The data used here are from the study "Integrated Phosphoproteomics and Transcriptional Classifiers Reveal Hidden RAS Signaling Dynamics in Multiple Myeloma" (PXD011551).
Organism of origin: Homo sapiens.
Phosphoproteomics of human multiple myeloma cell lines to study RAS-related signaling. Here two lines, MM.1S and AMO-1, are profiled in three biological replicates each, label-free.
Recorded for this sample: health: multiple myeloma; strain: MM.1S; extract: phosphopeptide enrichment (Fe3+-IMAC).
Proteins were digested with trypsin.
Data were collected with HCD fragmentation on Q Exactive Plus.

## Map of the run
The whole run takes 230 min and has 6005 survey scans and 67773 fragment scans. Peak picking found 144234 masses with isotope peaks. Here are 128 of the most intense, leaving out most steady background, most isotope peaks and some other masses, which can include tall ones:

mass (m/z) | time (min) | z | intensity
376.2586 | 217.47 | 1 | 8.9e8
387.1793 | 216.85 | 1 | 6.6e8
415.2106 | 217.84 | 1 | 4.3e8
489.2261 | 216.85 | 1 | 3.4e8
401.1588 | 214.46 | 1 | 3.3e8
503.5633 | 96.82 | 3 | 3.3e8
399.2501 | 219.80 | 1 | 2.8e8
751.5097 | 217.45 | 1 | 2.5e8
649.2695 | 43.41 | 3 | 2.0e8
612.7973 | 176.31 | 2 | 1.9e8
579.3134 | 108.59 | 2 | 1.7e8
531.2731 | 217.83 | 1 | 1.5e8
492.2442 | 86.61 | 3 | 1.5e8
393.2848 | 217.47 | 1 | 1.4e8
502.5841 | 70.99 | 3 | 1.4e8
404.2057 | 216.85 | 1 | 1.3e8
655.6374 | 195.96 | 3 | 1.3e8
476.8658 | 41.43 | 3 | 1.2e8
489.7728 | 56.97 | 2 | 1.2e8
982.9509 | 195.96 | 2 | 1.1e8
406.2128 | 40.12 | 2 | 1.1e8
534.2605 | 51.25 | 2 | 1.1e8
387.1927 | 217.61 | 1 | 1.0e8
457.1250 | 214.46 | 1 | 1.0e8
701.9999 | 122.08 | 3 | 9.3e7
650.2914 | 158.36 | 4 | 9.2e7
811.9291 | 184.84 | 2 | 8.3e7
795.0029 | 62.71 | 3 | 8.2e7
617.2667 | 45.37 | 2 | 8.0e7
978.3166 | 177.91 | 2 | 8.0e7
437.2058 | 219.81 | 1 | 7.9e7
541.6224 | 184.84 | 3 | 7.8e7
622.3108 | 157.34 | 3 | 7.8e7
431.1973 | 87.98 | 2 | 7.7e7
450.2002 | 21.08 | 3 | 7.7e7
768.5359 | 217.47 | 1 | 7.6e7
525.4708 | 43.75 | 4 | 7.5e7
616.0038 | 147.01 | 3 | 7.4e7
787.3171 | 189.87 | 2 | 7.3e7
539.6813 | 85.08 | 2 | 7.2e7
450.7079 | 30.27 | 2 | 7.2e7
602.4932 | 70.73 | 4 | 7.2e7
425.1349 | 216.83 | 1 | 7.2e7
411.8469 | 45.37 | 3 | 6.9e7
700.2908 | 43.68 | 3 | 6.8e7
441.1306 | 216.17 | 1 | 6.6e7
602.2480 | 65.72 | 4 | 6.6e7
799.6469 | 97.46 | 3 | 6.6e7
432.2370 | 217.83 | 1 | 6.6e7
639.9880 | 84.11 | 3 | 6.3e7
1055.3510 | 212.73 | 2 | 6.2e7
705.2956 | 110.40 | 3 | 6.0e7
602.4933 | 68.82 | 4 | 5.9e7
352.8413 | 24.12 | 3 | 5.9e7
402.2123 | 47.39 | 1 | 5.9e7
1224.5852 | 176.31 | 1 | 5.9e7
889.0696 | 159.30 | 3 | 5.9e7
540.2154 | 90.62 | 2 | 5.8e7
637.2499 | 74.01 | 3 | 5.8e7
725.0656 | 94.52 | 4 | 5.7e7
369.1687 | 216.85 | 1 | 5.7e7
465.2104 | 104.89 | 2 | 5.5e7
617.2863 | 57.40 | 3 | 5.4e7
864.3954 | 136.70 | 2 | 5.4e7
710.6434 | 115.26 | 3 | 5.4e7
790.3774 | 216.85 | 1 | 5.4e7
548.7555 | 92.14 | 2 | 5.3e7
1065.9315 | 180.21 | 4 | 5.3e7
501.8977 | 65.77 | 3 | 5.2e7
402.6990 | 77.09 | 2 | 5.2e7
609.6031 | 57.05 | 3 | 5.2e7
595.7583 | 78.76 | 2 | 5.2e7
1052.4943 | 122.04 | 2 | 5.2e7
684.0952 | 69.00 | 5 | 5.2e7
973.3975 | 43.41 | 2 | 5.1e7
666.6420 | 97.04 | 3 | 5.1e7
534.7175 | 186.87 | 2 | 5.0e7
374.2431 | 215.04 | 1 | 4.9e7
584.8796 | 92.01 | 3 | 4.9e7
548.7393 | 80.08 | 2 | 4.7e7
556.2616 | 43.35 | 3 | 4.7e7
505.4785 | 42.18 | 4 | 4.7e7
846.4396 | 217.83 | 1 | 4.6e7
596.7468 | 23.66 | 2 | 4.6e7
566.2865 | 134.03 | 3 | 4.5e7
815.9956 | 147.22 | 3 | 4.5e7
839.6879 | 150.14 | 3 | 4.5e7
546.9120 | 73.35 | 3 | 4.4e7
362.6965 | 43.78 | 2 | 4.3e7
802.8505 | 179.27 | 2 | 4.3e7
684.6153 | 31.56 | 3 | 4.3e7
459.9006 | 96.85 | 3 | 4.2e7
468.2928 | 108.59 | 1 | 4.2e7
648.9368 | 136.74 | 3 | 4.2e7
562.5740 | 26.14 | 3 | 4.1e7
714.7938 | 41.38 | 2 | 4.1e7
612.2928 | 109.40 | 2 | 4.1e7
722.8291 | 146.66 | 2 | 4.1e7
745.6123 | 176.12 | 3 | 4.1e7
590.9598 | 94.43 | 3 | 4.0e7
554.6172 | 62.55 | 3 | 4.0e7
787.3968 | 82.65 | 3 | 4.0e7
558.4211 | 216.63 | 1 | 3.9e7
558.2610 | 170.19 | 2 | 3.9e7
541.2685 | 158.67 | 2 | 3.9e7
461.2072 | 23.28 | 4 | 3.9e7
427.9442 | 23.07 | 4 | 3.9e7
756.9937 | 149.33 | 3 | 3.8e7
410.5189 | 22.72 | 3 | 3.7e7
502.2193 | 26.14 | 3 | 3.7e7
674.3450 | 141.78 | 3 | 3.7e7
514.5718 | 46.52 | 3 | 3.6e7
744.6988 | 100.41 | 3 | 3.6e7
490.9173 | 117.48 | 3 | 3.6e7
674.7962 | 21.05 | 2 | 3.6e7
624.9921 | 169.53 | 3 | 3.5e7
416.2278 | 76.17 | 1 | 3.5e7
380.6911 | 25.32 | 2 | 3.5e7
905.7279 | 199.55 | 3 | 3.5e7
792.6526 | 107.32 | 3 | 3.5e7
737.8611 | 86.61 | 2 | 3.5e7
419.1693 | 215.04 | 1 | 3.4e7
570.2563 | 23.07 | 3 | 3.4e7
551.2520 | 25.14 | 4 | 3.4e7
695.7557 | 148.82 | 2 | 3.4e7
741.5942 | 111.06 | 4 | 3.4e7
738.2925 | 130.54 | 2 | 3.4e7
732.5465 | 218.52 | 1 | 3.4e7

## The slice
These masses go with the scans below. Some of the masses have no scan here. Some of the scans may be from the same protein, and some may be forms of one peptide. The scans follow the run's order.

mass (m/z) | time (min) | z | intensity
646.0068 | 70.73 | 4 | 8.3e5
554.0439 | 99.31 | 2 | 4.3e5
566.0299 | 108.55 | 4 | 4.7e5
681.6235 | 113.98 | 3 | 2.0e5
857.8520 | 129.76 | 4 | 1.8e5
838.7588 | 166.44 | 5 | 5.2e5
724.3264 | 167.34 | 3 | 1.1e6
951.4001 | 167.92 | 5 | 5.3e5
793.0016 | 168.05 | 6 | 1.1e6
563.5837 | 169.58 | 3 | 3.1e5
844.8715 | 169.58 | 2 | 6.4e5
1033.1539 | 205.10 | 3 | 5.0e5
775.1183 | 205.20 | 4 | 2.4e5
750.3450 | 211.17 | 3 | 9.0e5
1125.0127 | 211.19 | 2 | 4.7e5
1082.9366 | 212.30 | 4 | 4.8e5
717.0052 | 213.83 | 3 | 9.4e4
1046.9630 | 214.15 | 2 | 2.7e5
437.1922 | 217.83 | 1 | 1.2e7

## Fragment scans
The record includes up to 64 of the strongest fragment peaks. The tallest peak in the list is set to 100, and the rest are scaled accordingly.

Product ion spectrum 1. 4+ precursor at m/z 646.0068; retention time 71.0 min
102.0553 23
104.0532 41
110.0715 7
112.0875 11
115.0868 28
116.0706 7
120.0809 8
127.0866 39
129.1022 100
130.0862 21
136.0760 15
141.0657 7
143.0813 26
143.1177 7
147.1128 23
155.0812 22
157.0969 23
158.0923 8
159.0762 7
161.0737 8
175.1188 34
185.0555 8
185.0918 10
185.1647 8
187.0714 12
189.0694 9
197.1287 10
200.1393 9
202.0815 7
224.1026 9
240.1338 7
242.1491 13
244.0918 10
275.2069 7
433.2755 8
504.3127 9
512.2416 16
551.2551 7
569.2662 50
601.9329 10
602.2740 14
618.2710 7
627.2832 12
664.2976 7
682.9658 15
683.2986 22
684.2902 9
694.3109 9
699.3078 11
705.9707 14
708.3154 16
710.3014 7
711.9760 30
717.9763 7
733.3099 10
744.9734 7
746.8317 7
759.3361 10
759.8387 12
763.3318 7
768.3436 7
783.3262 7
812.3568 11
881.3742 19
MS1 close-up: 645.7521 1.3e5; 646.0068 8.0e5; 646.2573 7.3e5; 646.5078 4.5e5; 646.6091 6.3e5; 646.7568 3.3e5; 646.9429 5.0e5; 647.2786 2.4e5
Annotation: 175.1188: y1 +R, 512.2416: y4 +SSY, 569.2662: y5 +G, 684.2902: y6 +D, 812.3568: y7 +Q, 710.3014: y19^3+, 189.0694: b2 +MG, 158.0923: y1-NH3, 551.2551: y5-H2O, 881.3742: y8-H2O, 768.3436: y13-NH3^2+, 161.0737: a2, 244.0918: internal GGE, 102.0553: immonium E, 104.0532: immonium M, 112.0875: immonium R-NH3, 136.0760: immonium Y
ID: MGPS[+79.9663]GGEGM[+15.9949]EPERRDSQDGSSYR, probability 50%; or MGPSGGEGM[+15.9949]EPERRDS[+79.9663]QDGSSYR, probability 35%
Localization is not certain.
Source protein: LIM and SH3 domain protein 1 (LASP1, Q14847)

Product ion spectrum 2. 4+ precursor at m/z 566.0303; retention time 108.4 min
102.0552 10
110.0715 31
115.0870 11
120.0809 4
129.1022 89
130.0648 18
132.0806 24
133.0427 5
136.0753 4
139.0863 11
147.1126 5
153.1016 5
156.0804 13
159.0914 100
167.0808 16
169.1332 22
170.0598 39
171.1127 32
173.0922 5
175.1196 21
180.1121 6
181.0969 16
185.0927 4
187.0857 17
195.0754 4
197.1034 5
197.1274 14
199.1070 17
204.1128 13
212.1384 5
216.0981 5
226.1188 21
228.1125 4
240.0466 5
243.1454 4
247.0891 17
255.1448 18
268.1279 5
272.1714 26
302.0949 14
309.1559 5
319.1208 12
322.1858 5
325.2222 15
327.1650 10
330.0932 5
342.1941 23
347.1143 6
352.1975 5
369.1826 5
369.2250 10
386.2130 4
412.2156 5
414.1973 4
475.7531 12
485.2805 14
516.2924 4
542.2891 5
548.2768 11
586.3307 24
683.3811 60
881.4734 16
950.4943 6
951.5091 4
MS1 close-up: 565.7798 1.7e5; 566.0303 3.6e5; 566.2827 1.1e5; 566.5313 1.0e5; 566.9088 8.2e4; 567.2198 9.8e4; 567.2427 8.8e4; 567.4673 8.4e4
Annotation: 175.1196: y1 +R, 272.1714: y2 +P, 386.2130: y3 +N, 485.2805: y4 +V, 243.1454: y4^2+, 586.3307: y5 +T, 683.3811: y6 +P, 342.1941: y6^2+, 881.4734: y8 +PT, 347.1143: b2 +WC[+57.0215], 255.1448: y2-NH3, 369.1826: y3-NH3, 950.4943: y9-H3PO4, 475.7531: y9-H3PO4^2+, 319.1208: a2, 325.2222: internal KPV, 412.2156: internal PTVN, 414.1973: internal PTTN, 542.2891: internal PTTNK, 133.0427: immonium C(cam), 159.0914: immonium W
ID: WC[+57.0215]PTTNKPVKS[+79.9663]PTPTVNPR isolated at M+1, probability 95%
Source protein: HMG box transcription factor BBX (BBX, Q8WY36)

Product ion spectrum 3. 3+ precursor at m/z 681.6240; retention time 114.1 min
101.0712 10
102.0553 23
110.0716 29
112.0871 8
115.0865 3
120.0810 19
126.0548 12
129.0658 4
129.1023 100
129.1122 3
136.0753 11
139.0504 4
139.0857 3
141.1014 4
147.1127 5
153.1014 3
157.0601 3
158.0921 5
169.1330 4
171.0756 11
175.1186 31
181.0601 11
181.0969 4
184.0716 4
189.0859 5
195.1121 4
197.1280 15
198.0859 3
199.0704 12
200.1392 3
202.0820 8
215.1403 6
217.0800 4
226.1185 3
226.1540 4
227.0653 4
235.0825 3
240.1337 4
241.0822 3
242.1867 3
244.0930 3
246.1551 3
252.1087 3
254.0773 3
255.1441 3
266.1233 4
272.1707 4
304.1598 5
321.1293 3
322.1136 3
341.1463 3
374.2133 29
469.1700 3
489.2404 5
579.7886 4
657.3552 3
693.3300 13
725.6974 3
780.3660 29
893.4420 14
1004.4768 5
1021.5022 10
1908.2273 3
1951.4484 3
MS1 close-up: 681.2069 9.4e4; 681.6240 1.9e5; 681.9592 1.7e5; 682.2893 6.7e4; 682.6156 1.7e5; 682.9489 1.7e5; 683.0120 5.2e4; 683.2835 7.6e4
Annotation: 175.1186: y1 +R, 246.1551: y2 +A, 374.2133: y3 +Q, 489.2404: y4 +D, 693.3300: y6 +GF, 780.3660: y7 +S, 893.4420: y8 +L, 1021.5022: y9 +Q, 579.7886: y10^2+ +H, 217.0800: b2 +ES, 158.0921: y1-NH3, 1004.4768: y9-NH3, 199.0704: b2-H2O, 102.0553: a1, 189.0859: a2, 184.0716: internal SN-H2O, 202.0820: internal SN, 244.0930: internal DQ, 252.1087: internal NH, 266.1233: internal HQ, 101.0712: immonium Q, 110.0716: immonium H, 112.0871: immonium R-NH3, 120.0810: immonium F, 129.1122: immonium R
ID: ESSNS[+79.9663]VSNHQLSGFDQAR, probability 55%; or ESSNSVS[+79.9663]NHQLSGFDQAR, probability 20%; or ESS[+79.9663]NSVSNHQLSGFDQAR, probability 20%
Localization is not certain.
Source protein: HBS1-like protein (HBS1L, Q9Y450)

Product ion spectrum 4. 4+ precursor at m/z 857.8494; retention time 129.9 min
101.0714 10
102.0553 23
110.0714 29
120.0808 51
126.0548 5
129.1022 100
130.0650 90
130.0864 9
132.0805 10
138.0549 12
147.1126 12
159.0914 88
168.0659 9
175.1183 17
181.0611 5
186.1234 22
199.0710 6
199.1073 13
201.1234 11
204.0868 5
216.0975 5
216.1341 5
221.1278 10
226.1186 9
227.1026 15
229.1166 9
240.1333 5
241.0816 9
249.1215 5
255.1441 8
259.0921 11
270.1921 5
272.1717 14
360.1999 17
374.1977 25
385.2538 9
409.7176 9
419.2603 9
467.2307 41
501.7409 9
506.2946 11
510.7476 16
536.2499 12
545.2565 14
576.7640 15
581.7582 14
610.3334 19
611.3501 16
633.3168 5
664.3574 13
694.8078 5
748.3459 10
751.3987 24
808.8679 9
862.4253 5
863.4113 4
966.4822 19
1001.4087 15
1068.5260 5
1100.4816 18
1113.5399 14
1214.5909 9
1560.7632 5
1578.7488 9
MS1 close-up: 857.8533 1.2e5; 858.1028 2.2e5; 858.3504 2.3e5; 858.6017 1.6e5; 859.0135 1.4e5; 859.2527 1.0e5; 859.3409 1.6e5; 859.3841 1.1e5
Annotation: 147.1126: y1 +K, 419.2603: y4 +GSK, 506.2946: y5 +S, 664.3574: y7 +GT, 751.3987: y8 +S, 966.4822: y10 +SQ, 1113.5399: y11 +F, 1214.5909: y12 +T, 808.8679: y15^2+ +ESW, 129.1022: y1-H2O, 130.0864: y1-NH3, 862.4253: y9-NH3, 101.0714: immonium Q, 102.0553: immonium E, 110.0714: immonium H, 120.0808: immonium F, 159.0914: immonium W
ID: S[+79.9663]SGKGNSSDHEGC[+57.0215]WNEESWTFSQSGTSGSKK, probability 25%; or SSGKGNS[+79.9663]SDHEGC[+57.0215]WNEESWTFSQSGTSGSKK, probability 20%; or SS[+79.9663]GKGNSSDHEGC[+57.0215]WNEESWTFSQSGTSGSKK, probability 20%; or SSGKGNSS[+79.9663]DHEGC[+57.0215]WNEESWTFSQSGTSGSKK, probability 15%
Localization is not certain.
Source protein: HMG box transcription factor BBX (BBX, Q8WY36), if the peptide is right

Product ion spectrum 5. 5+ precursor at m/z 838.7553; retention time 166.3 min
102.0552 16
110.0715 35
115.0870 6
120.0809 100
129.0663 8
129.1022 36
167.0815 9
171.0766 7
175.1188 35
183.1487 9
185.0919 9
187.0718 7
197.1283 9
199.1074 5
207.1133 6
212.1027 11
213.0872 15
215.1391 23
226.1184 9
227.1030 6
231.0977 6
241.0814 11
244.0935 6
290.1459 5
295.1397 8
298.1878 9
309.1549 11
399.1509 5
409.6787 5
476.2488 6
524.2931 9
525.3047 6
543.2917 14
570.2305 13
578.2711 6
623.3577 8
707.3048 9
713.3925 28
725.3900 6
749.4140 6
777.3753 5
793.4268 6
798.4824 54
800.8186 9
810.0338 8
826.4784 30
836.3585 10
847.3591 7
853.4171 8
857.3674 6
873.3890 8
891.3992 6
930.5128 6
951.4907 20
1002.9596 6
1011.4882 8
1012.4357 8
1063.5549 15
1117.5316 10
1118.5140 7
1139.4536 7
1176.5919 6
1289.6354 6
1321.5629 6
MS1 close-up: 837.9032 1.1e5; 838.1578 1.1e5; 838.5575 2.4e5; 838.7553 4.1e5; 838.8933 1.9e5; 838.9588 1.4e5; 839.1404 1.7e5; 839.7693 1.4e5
Annotation: 175.1188: y1 +R, 290.1459: y2 +D, 578.2711: y4 +C[+57.0215]K, 707.3048: y5 +E, 836.3585: y6 +E, 1139.4536: y9 +SSE, 570.2305: y9^2+, 409.6787: y6-H2O^2+, 1321.5629: y11-H3PO4, 524.2931: b5-H3PO4, 623.3577: b6-H3PO4, 891.3992: b8-H2O, 399.1509: internal PDAD, 102.0552: immonium E, 110.0715: immonium H, 120.0809: immonium F
ID: AVRQS[+79.9663]VTSFPDADAFHHQVHDDDLLS[+79.9663]SSEEEC[+57.0215]KDR isolated at M+2, probability 30%; or AVRQS[+79.9663]VTS[+79.9663]FPDADAFHHQVHDDDLLSSSEEEC[+57.0215]KDR isolated at M+2, probability 30%; or AVRQS[+79.9663]VT[+79.9663]SFPDADAFHHQVHDDDLLSSSEEEC[+57.0215]KDR isolated at M+2, probability 20%
Localization is not certain.
Source protein: Emerin (EMD, P50402), if the peptide is right

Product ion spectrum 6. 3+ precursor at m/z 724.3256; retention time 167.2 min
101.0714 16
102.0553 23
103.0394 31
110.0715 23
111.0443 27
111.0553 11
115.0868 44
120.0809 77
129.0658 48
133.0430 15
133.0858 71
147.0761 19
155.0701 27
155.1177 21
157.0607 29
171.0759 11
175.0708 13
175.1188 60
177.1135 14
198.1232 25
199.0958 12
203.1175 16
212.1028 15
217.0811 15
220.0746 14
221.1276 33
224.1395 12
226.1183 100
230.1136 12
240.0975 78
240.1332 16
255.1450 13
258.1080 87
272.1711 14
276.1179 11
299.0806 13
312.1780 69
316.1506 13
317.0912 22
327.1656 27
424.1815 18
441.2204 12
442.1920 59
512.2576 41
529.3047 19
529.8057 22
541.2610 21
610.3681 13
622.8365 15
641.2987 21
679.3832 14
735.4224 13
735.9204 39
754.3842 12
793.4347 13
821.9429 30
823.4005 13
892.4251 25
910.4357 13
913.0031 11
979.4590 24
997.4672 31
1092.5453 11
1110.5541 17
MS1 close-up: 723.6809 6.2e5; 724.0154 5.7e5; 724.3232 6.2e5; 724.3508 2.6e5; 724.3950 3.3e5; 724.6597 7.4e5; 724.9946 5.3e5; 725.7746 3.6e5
Annotation: 175.1188: y1 +R, 312.1780: y2 +H, 441.2204: y3 +E, 512.2576: y4 +A, 641.2987: y5 +E, 754.3842: y6 +L, 175.0708: b2 +SS, 276.1179: b3 +T, 823.4005: y7-H3PO4, 910.4357: y8-H3PO4, 997.4672: y9-H3PO4, 1110.5541: y10-H3PO4, 157.0607: b2-H2O, 258.1080: b3-H2O, 147.0761: a2, 316.1506: internal TDV, 327.1656: internal PQT, 442.1920: internal PQTD, 541.2610: internal PQTDV, 101.0714: immonium Q, 102.0553: immonium E, 110.0715: immonium H, 120.0809: immonium F
ID: SSTFPQTDVLSSS[+79.9663]LEAEHR, probability 75%; or SSTFPQTDVLSS[+79.9663]SLEAEHR, probability 20%
Localization is not certain.
Source protein: Vasculin (GPBP1, Q86WP2)

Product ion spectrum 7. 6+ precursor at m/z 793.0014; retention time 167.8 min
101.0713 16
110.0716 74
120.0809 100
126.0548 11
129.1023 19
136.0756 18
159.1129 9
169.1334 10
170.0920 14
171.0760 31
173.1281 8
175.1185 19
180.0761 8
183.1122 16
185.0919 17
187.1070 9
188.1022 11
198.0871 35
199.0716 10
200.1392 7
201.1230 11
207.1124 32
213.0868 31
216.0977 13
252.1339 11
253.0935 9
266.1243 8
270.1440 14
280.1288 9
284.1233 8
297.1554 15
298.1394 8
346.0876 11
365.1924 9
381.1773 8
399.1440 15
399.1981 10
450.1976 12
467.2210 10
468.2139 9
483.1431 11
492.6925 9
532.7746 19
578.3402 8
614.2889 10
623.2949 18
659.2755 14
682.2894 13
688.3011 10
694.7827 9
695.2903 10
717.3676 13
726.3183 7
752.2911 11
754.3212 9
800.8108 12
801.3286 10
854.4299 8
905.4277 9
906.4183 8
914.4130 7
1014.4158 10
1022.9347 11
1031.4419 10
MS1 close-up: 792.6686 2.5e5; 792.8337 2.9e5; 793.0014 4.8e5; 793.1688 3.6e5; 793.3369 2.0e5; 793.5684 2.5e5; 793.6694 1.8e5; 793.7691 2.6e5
Annotation: 175.1185: y1 +R, 623.2949: y5, 532.7746: y8^2+ +RER, 216.0977: b2 +QS, 198.0871: b2-H2O, 199.0716: b2-NH3, 297.1554: b3-H2O, 298.1394: b3-NH3, 1031.4419: b10-NH3, 101.0713: a1, 188.1022: a2, 284.1233: internal PDA, 346.0876: internal DDD, 365.1924: internal HQV, 110.0716: immonium H, 120.0809: immonium F, 136.0756: immonium Y
ID: QSVTSFPDADAFHHQVHDDDLLS[+79.9663]S[+79.9663]SEEEC[+57.0215]KDRERPMYGR isolated at M+2, probability 10%; or QSVTSFPDADAFHHQVHDDDLLS[+79.9663]SS[+79.9663]EEEC[+57.0215]KDRERPMYGR isolated at M+2, probability 10%; or QSVTSFPDADAFHHQVHDDDLLSS[+79.9663]S[+79.9663]EEEC[+57.0215]KDRERPMYGR isolated at M+2, probability 10%; or QSVTS[+79.9663]FPDADAFHHQVHDDDLLSSS[+79.9663]EEEC[+57.0215]KDRERPMYGR isolated at M+2, probability 5%
Localization is not certain.
Source protein: Emerin (EMD, P50402), if the peptide is right

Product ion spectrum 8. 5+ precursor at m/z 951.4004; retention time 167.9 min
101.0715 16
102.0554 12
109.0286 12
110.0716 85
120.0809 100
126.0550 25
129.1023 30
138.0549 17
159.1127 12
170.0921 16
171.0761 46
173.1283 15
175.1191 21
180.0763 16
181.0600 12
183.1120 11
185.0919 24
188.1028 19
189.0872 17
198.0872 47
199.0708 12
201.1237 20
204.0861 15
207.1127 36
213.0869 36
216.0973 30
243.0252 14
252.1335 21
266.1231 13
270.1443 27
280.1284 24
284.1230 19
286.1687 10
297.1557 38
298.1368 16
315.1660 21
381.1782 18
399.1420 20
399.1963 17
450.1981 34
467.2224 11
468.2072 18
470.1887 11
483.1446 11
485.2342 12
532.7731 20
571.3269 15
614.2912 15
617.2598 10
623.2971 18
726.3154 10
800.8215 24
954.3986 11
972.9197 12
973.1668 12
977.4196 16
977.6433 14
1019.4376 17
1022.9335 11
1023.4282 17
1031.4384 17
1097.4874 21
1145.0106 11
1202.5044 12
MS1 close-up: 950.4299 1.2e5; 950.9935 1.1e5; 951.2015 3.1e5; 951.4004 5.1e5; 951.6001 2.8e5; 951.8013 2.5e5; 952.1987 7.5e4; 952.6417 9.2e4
Annotation: 175.1191: y1 +R, 623.2971: y5, 532.7731: y8^2+ +RER, 216.0973: b2 +QS, 315.1660: b3 +V, 198.0872: b2-H2O, 199.0708: b2-NH3, 297.1557: b3-H2O, 298.1368: b3-NH3, 485.2342: b5-H2O, 1031.4384: b10-NH3, 101.0715: a1, 188.1028: a2, 284.1230: internal PDA, 470.1887: internal PDADA, 483.1446: internal HDDD, 617.2598: internal PDADAF, 102.0554: immonium E, 110.0716: immonium H, 120.0809: immonium F
ID: QSVTSFPDADAFHHQVHDDDLLS[+79.9663]S[+79.9663]SEEEC[+57.0215]KDRERPMYGR isolated at M+2, probability 15%; or QSVTSFPDADAFHHQVHDDDLLS[+79.9663]SS[+79.9663]EEEC[+57.0215]KDRERPMYGR isolated at M+2, probability 15%; or QSVTSFPDADAFHHQVHDDDLLSS[+79.9663]S[+79.9663]EEEC[+57.0215]KDRERPMYGR isolated at M+2, probability 15%
Localization is not certain.
Source protein: Emerin (EMD, P50402), if the peptide is right

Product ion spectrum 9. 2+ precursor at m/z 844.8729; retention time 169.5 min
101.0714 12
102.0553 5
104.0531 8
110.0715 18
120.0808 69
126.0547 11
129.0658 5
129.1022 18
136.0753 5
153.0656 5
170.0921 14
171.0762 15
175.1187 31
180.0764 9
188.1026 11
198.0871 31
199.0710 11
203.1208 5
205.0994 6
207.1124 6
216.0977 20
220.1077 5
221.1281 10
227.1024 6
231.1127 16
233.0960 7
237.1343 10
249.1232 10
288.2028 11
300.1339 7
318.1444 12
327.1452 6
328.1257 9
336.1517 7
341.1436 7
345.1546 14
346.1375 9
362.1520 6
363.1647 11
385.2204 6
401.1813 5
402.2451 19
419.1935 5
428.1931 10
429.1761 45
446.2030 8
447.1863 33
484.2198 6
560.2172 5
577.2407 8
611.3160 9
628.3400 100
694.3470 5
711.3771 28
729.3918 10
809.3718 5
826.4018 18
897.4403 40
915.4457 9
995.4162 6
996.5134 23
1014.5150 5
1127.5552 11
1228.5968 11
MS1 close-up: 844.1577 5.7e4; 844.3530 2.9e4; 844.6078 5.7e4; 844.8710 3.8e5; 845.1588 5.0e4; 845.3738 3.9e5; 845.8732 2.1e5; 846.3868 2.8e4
Annotation: 175.1187: y1 +R, 288.2028: y2 +L, 402.2451: y3 +N, 628.3400: y5 +PE, 995.4162: y8 +ADT[+79.9663], 216.0977: b2 +QS, 363.1647: b3 +F, 385.2204: y3-NH3, 611.3160: y5-NH3, 711.3771: y6-H3PO4, 826.4018: y7-H3PO4, 897.4403: y8-H3PO4, 996.5134: y9-H3PO4, 1127.5552: y10-H3PO4, 1228.5968: y11-H3PO4, 198.0871: b2-H2O, 199.0710: b2-NH3, 345.1546: b3-H2O, 346.1375: b3-NH3, 446.2030: b4-H2O, 447.1863: b4-NH3, 577.2407: b5-H2O, 101.0714: a1, 188.1026: a2, 205.0994: internal TM-CO, 221.1281: internal FT-CO, 227.1024: internal PE, 231.1127: internal FT-H2O, 233.0960: internal TM, 249.1232: internal FT, 341.1436: internal PEN, 102.0553: immonium E, 104.0531: immonium M, 120.0808: immonium F
ID: QSFTMVADT[+79.9663]PENLR, probability 99%
Source protein: LIM and SH3 domain protein 1 (LASP1, Q14847)

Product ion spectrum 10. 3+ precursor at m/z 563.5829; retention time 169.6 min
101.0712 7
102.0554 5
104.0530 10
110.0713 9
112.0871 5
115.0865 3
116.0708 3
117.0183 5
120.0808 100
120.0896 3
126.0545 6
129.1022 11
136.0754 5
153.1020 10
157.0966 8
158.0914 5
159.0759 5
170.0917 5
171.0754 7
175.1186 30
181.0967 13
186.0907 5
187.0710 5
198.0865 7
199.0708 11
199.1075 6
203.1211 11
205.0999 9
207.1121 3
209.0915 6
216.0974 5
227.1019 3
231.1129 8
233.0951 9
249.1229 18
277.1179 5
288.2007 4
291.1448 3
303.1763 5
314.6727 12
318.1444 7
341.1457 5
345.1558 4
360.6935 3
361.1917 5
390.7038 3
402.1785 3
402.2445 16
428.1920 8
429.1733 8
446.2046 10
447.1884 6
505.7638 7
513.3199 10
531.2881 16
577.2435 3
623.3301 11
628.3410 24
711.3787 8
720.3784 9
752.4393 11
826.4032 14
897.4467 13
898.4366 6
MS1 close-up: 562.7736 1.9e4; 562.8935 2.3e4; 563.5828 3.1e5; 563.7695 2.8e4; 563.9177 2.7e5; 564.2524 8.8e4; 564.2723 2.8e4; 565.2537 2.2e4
The same neutral mass as scan 9, in a different charge state and at about the same time. The peaks in common include scan 9's b2, y1, y2, y3 and y5.
Annotation: 175.1186: y1 +R, 288.2007: y2 +L, 402.2445: y3 +N, 531.2881: y4 +E, 628.3410: y5 +P, 314.6727: y5^2+, 216.0974: b2 +QS, 158.0914: y1-NH3, 711.3787: y6-H3PO4, 826.4032: y7-H3PO4, 897.4467: y8-H3PO4, 198.0865: b2-H2O, 199.0708: b2-NH3, 345.1558: b3-H2O, 446.2046: b4-H2O, 447.1884: b4-NH3, 577.2435: b5-H2O, 101.0712: a1, 159.0759: internal AD-CO, 187.0710: internal AD, 199.1075: internal PE-CO, 205.0999: internal TM-CO, 209.0915: internal PE-H2O, 227.1019: internal PE, 231.1129: internal FT-H2O, 233.0951: internal TM, 249.1229: internal FT, 341.1457: internal PEN, 102.0554: immonium E, 104.0530: immonium M, 112.0871: immonium R-NH3, 120.0808: immonium F
ID: QSFTMVADT[+79.9663]PENLR, probability 99%
Source protein: LIM and SH3 domain protein 1 (LASP1, Q14847)

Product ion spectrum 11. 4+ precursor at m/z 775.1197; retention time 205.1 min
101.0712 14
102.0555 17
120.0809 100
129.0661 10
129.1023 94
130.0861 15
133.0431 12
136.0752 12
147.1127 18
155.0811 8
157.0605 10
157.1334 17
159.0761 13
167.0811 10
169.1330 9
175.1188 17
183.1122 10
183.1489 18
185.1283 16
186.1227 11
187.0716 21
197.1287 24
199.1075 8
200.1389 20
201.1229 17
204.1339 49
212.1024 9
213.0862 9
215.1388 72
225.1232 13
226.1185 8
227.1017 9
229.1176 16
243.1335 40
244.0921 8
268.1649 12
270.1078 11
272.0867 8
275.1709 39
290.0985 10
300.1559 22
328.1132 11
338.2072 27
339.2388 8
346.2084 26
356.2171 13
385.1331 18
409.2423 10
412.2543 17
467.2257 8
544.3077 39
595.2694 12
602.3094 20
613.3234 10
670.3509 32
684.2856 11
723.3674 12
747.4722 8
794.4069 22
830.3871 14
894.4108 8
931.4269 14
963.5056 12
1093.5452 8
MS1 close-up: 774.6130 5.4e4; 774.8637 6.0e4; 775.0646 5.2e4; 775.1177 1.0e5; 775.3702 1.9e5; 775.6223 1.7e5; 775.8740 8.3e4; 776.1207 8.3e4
Annotation: 147.1127: y1 +K, 204.1339: y2 +G, 275.1709: y3 +A, 346.2084: y4 +A, 544.3077: y6 +PT, 243.1335: b2 +EL, 356.2171: b3 +L, 129.1023: y1-H2O, 130.0861: y1-NH3, 186.1227: y2-H2O, 613.3234: y7-H3PO4, 670.3509: y8-H3PO4, 830.3871: y9-H3PO4, 931.4269: y10-H3PO4, 225.1232: b2-H2O, 338.2072: b3-H2O, 409.2423: b4-H2O, 747.4722: b7-H2O, 602.3094: b12-NH3^2+, 102.0555: a1, 215.1388: a2, 101.0712: internal AG-CO, 129.0661: internal AG, 155.0811: internal GP, 157.1334: internal LA-CO, 159.0761: internal DA-CO, 183.1122: internal LS-H2O, 185.1283: internal LA, 187.0716: internal DA, 199.1075: internal PT, 200.1389: internal AK, 201.1229: internal LS, 213.0862: internal PD, 229.1176: internal ID, 268.1649: internal PIG, 270.1078: internal GPD, 272.0867: internal SSD-H2O, 290.0985: internal SSD, 300.1559: internal DAI, 328.1132: internal PDD, 339.2388: internal KPI, 385.1331: internal GPDD, 595.2694: internal PIGPDD, 120.0809: immonium F, 133.0431: immonium C(cam)
ID: ELLAKPIGPDDAIDALSSDFTC[+57.0215]GS[+79.9663]PTAAGK, probability 90%
Source protein: Isoform 5 of Calpastatin (CAST, P20810-5) (or a close relative)

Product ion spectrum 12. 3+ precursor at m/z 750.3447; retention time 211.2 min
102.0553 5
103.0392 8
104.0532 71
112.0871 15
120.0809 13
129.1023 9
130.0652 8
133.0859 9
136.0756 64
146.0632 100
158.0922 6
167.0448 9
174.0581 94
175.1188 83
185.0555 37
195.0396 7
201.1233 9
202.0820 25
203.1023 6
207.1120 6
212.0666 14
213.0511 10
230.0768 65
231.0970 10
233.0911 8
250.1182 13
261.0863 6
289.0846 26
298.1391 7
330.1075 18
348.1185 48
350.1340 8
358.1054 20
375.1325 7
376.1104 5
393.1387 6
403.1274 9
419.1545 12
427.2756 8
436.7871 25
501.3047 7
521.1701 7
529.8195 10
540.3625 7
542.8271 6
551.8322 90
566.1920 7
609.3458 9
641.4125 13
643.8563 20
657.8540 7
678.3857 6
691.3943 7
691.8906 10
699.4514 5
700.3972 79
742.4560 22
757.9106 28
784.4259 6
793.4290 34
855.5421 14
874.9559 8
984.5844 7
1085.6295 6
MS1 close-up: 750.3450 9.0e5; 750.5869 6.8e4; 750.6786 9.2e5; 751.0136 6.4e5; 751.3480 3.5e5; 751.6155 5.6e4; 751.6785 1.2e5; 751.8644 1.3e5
Annotation: 175.1188: y1 +R, 436.7871: y7^2+, 501.3047: y8^2+ +E, 551.8322: y9^2+ +T, 609.3458: y10^2+ +D, 174.0581: b1 +[+42.0106]-M, 289.0846: b2 +D, 403.1274: b3 +N, 566.1920: b4 +Y, 158.0922: y1-NH3, 427.2756: y3-NH3, 540.3625: y4-NH3, 641.4125: y5-NH3, 742.4560: y6-NH3, 855.5421: y7-NH3, 984.5844: y8-NH3, 1085.6295: y9-NH3, 542.8271: y9-H2O^2+, 643.8563: y11-H3PO4^2+, 700.3972: y12-H3PO4^2+, 757.9106: y13-H3PO4^2+, 793.4290: y14-H3PO4^2+, 874.9559: y15-H3PO4^2+, 146.0632: a1, 375.1325: a3, 202.0820: internal DN-CO, 203.1023: internal TT, 230.0768: internal DN, 231.0970: internal TE, 350.1340: internal YAD, 393.1387: internal DNY, 102.0553: immonium E, 104.0532: immonium M, 112.0871: immonium R-NH3, 136.0756: immonium Y
ID: [+42.0106]-MDNYADLS[+79.9663]DTELTTLLRR, probability 99%
Source protein: Emerin (EMD, P50402)

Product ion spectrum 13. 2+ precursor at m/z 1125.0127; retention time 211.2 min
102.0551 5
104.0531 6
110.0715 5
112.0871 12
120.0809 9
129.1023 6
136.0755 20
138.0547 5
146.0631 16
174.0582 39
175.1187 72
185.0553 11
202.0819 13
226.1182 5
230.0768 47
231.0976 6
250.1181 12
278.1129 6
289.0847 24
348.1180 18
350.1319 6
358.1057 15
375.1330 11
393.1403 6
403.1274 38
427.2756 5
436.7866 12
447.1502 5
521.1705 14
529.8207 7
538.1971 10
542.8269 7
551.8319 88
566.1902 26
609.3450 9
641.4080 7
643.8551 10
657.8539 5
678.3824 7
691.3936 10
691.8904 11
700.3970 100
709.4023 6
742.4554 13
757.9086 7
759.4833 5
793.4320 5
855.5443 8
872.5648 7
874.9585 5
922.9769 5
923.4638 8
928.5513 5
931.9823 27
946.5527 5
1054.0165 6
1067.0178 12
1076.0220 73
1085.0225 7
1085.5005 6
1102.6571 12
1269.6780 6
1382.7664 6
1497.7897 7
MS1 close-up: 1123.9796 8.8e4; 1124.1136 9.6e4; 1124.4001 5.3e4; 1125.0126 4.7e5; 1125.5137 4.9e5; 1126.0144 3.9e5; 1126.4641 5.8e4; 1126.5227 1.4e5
Same neutral mass as scan 12, in a different charge state and at about the same time. Shared peaks include scan 12's b1, b2, b3, b4, y1, y9^2+ and y10^2+.
Annotation: 175.1187: y1 +R, 759.4833: y6, 872.5648: y7 +L, 1102.6571: y9 +TE, 551.8319: y9^2+, 609.3450: y10^2+ +D, 174.0582: b1 +[+42.0106]-M, 289.0847: b2 +D, 403.1274: b3 +N, 566.1902: b4 +Y, 427.2756: y3-NH3, 641.4080: y5-NH3, 742.4554: y6-NH3, 855.5443: y7-NH3, 542.8269: y9-H2O^2+, 643.8551: y11-H3PO4^2+, 700.3970: y12-H3PO4^2+, 757.9086: y13-H3PO4^2+, 793.4320: y14-H3PO4^2+, 874.9585: y15-H3PO4^2+, 931.9823: y16-H3PO4^2+, 146.0631: a1, 375.1330: a3, 538.1971: a4, 1076.0220: prec-H3PO4^2+, 202.0819: internal DN-CO, 230.0768: internal DN, 231.0976: internal TE, 250.1181: internal NY-CO, 278.1129: internal NY, 350.1319: internal YAD, 393.1403: internal DNY, 102.0551: immonium E, 104.0531: immonium M, 112.0871: immonium R-NH3, 136.0755: immonium Y
ID: [+42.0106]-MDNYADLS[+79.9663]DTELTTLLRR, probability 99%
Source protein: Emerin (EMD, P50402)

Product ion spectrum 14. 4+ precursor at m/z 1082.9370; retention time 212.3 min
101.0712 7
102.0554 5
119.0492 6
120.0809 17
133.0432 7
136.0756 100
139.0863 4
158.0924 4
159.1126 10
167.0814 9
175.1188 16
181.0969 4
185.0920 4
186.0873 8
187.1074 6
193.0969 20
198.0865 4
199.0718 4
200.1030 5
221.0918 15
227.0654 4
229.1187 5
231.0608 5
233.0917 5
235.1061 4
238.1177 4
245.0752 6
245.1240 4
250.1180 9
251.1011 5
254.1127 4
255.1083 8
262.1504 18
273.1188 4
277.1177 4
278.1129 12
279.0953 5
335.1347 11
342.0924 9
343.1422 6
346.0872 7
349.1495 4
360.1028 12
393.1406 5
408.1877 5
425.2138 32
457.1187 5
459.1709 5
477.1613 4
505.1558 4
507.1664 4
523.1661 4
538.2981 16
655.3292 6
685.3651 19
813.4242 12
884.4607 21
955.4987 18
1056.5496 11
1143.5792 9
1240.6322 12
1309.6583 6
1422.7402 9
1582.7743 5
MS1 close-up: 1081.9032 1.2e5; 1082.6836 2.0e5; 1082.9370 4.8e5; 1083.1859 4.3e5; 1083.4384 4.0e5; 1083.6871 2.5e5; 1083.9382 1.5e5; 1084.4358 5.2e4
Annotation: 175.1188: y1 +R, 262.1504: y2 +S, 425.2138: y3 +Y, 538.2981: y4 +I, 685.3651: y5 +F, 813.4242: y6 +Q, 884.4607: y7 +A, 955.4987: y8 +A, 1056.5496: y9 +T, 1143.5792: y10 +S, 1240.6322: y11 +P, 221.0918: b2 +GY, 335.1347: b3 +N, 158.0924: y1-NH3, 245.1240: y2-NH3, 408.1877: y3-NH3, 1309.6583: y12-H3PO4, 655.3292: y12-H3PO4^2+, 1422.7402: y13-H3PO4, 1582.7743: y14-H3PO4, 193.0969: a2, 159.1126: internal SV-CO, 167.0814: internal PS-H2O, 185.0920: internal PS, 186.0873: internal GQ, 187.1074: internal SV, 200.1030: internal AQ, 227.0654: internal DE-H2O, 229.1187: internal DL, 231.0608: internal DD, 233.0917: internal YS-H2O, 245.0752: internal DE, 250.1180: internal YN-CO, 251.1011: internal YS, 255.1083: internal GQS-H2O, 273.1188: internal GQS, 277.1177: internal FE, 278.1129: internal YN, 279.0953: internal YD, 342.0924: internal DED-H2O, 346.0872: internal DDD, 349.1495: internal YGQ, 360.1028: internal DED, 393.1406: internal NYD, 459.1709: internal DDDL, 523.1661: internal YDED, 101.0712: immonium Q, 102.0554: immonium E, 120.0809: immonium F, 133.0432: immonium C(cam), 136.0756: immonium Y
ID: GYNYDEDFEDDDLYGQSVEDDYC[+57.0215]IS[+79.9663]PSTAAQFIYSR isolated at M+1, probability 90%
Source protein: HBS1-like protein (HBS1L, Q9Y450)

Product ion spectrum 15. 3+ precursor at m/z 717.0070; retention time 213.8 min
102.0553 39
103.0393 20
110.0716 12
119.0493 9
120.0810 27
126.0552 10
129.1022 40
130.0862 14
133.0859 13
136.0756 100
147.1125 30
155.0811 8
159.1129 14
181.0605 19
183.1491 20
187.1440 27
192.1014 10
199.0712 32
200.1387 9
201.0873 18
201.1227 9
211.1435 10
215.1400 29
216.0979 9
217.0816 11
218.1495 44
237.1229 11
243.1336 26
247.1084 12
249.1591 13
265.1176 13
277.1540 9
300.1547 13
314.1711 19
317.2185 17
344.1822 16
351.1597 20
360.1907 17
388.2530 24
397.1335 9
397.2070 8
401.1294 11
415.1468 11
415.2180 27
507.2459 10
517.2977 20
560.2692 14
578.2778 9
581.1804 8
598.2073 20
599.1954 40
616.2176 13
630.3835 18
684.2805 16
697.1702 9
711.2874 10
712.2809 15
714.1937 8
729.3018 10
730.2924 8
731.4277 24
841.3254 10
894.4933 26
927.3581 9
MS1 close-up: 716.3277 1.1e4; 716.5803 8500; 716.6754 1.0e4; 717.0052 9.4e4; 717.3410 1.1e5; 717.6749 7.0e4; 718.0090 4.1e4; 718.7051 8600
Annotation: 147.1125: y1 +K, 218.1495: y2 +A, 317.2185: y3 +V, 159.1129: y3^2+, 388.2530: y4 +A, 517.2977: y5 +E, 630.3835: y6 +I, 731.4277: y7 +T, 894.4933: y8 +Y, 216.0979: b2 +QS, 714.1937: b6, 129.1022: y1-H2O, 130.0862: y1-NH3, 200.1387: y2-H2O, 201.1227: y2-NH3, 199.0712: b2-NH3, 415.1468: b4-NH3, 616.2176: b6-H3PO4, 697.1702: b6-NH3, 729.3018: b7-H3PO4, 300.1547: internal EAV, 314.1711: internal IEA, 344.1822: internal TIE, 415.2180: internal TIEA, 507.2459: internal YTIE, 102.0553: immonium E, 136.0756: immonium Y
ID: QSSES[+79.9663]DIESVIYTIEAVAK, probability 70%; or QSS[+79.9663]ESDIESVIYTIEAVAK, probability 15%; or QSSESDIES[+79.9663]VIYTIEAVAK, probability 10%
Localization is not certain.
Source protein: HMG box transcription factor BBX (BBX, Q8WY36)

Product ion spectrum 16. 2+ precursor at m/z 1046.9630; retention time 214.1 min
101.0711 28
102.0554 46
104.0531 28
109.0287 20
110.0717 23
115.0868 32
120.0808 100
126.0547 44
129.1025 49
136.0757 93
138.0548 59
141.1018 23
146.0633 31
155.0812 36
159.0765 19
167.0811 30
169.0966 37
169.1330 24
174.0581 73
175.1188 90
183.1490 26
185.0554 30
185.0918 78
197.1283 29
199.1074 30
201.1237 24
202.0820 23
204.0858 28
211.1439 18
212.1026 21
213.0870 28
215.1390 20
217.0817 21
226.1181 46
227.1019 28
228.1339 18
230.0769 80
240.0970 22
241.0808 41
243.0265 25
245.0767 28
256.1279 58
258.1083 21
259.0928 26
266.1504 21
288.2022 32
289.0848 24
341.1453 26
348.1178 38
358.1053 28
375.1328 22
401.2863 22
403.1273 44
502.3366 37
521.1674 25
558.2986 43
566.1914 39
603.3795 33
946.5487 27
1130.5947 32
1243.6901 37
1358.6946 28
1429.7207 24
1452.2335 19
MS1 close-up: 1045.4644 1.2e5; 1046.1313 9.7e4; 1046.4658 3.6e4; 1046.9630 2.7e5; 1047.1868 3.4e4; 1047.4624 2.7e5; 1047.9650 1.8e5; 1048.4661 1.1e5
Relative to scan 13, this peptide measures about 156.10 Da lighter. Shared peaks include scan 13's b1, b2, b3, b4 and y1. Moved by the same mass: that scan's y6 to 603.3795 (y5 here), y9 to 946.5487 (y8 here).
Annotation: 175.1188: y1 +R, 288.2022: y2 +L, 401.2863: y3 +L, 502.3366: y4 +T, 603.3795: y5 +T, 946.5487: y8 +TEL, 174.0581: b1 +[+42.0106]-M, 289.0848: b2 +D, 403.1273: b3 +N, 566.1914: b4 +Y, 1130.5947: y10-H3PO4, 1243.6901: y11-H3PO4, 146.0633: a1, 375.1328: a3, 102.0554: immonium E, 104.0531: immonium M, 136.0757: immonium Y
ID: [+42.0106]-MDNYADLS[+79.9663]DTELTTLLR, probability 95%
Source protein: Emerin (EMD, P50402)

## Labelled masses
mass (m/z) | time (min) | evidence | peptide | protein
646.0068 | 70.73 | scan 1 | MGPS[+79.9663]GGEGM[+15.9949]EPERRDSQDGSSYR (site uncertain) | LASP1
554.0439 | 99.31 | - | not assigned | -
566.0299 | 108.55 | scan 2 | WC[+57.0215]PTTNKPVKS[+79.9663]PTPTVNPR isolated at M+1 | BBX
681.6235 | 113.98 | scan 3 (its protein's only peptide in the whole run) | ESSNS[+79.9663]VSNHQLSGFDQAR (site uncertain) | HBS1L (rests on one peptide)
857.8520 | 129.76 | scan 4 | S[+79.9663]SGKGNSSDHEGC[+57.0215]WNEESWTFSQSGTSGSKK (only a guess) | BBX, if the peptide is right
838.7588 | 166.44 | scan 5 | AVRQS[+79.9663]VTSFPDADAFHHQVHDDDLLS[+79.9663]SSEEEC[+57.0215]KDR isolated at M+2 (only a guess) | EMD, if the peptide is right
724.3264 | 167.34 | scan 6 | SSTFPQTDVLSSS[+79.9663]LEAEHR (site uncertain) | GPBP1
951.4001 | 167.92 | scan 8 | QSVTSFPDADAFHHQVHDDDLLS[+79.9663]S[+79.9663]SEEEC[+57.0215]KDRERPMYGR isolated at M+2 (only a guess) | EMD, if the peptide is right
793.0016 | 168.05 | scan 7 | QSVTSFPDADAFHHQVHDDDLLS[+79.9663]S[+79.9663]SEEEC[+57.0215]KDRERPMYGR isolated at M+2 (only a guess) | EMD, if the peptide is right
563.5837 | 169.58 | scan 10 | QSFTMVADT[+79.9663]PENLR | LASP1
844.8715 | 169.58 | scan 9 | QSFTMVADT[+79.9663]PENLR | LASP1
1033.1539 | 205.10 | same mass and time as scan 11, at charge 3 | ELLAKPIGPDDAIDALSSDFTC[+57.0215]GS[+79.9663]PTAAGK | CAST (or a close relative)
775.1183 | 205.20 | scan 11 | ELLAKPIGPDDAIDALSSDFTC[+57.0215]GS[+79.9663]PTAAGK | CAST (or a close relative)
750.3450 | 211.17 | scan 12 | [+42.0106]-MDNYADLS[+79.9663]DTELTTLLRR | EMD
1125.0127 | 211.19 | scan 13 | [+42.0106]-MDNYADLS[+79.9663]DTELTTLLRR | EMD
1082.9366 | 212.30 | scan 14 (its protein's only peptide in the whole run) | GYNYDEDFEDDDLYGQSVEDDYC[+57.0215]IS[+79.9663]PSTAAQFIYSR isolated at M+1 | HBS1L (rests on one peptide)
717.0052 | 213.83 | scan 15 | QSSES[+79.9663]DIESVIYTIEAVAK (site uncertain) | BBX
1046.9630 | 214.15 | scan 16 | [+42.0106]-MDNYADLS[+79.9663]DTELTTLLR | EMD
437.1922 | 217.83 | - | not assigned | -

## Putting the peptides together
- Scans 1, 9 and 10: 2 peptides of LIM and SH3 domain protein 1 (LASP1, Q14847). These scans cover residues 60-73 and 131-153 of its 261 residues.
- Scans 2 and 15: 2 peptides of HMG box transcription factor BBX (BBX, Q8WY36). These scans cover residues 149-167 and 477-495 of its 941 residues. Scan 4 may belong here too.
- Scans 3 and 14: 2 peptides of HBS1-like protein (HBS1L, Q9Y450). These scans cover residues 9-44 and 63-80 of its 684 residues.
- Scans 12, 13 and 16: 2 peptides of Emerin (EMD, P50402). These scans cover residues 1-18 of its 254 residues. Scans 5, 7 and 8 may belong here too.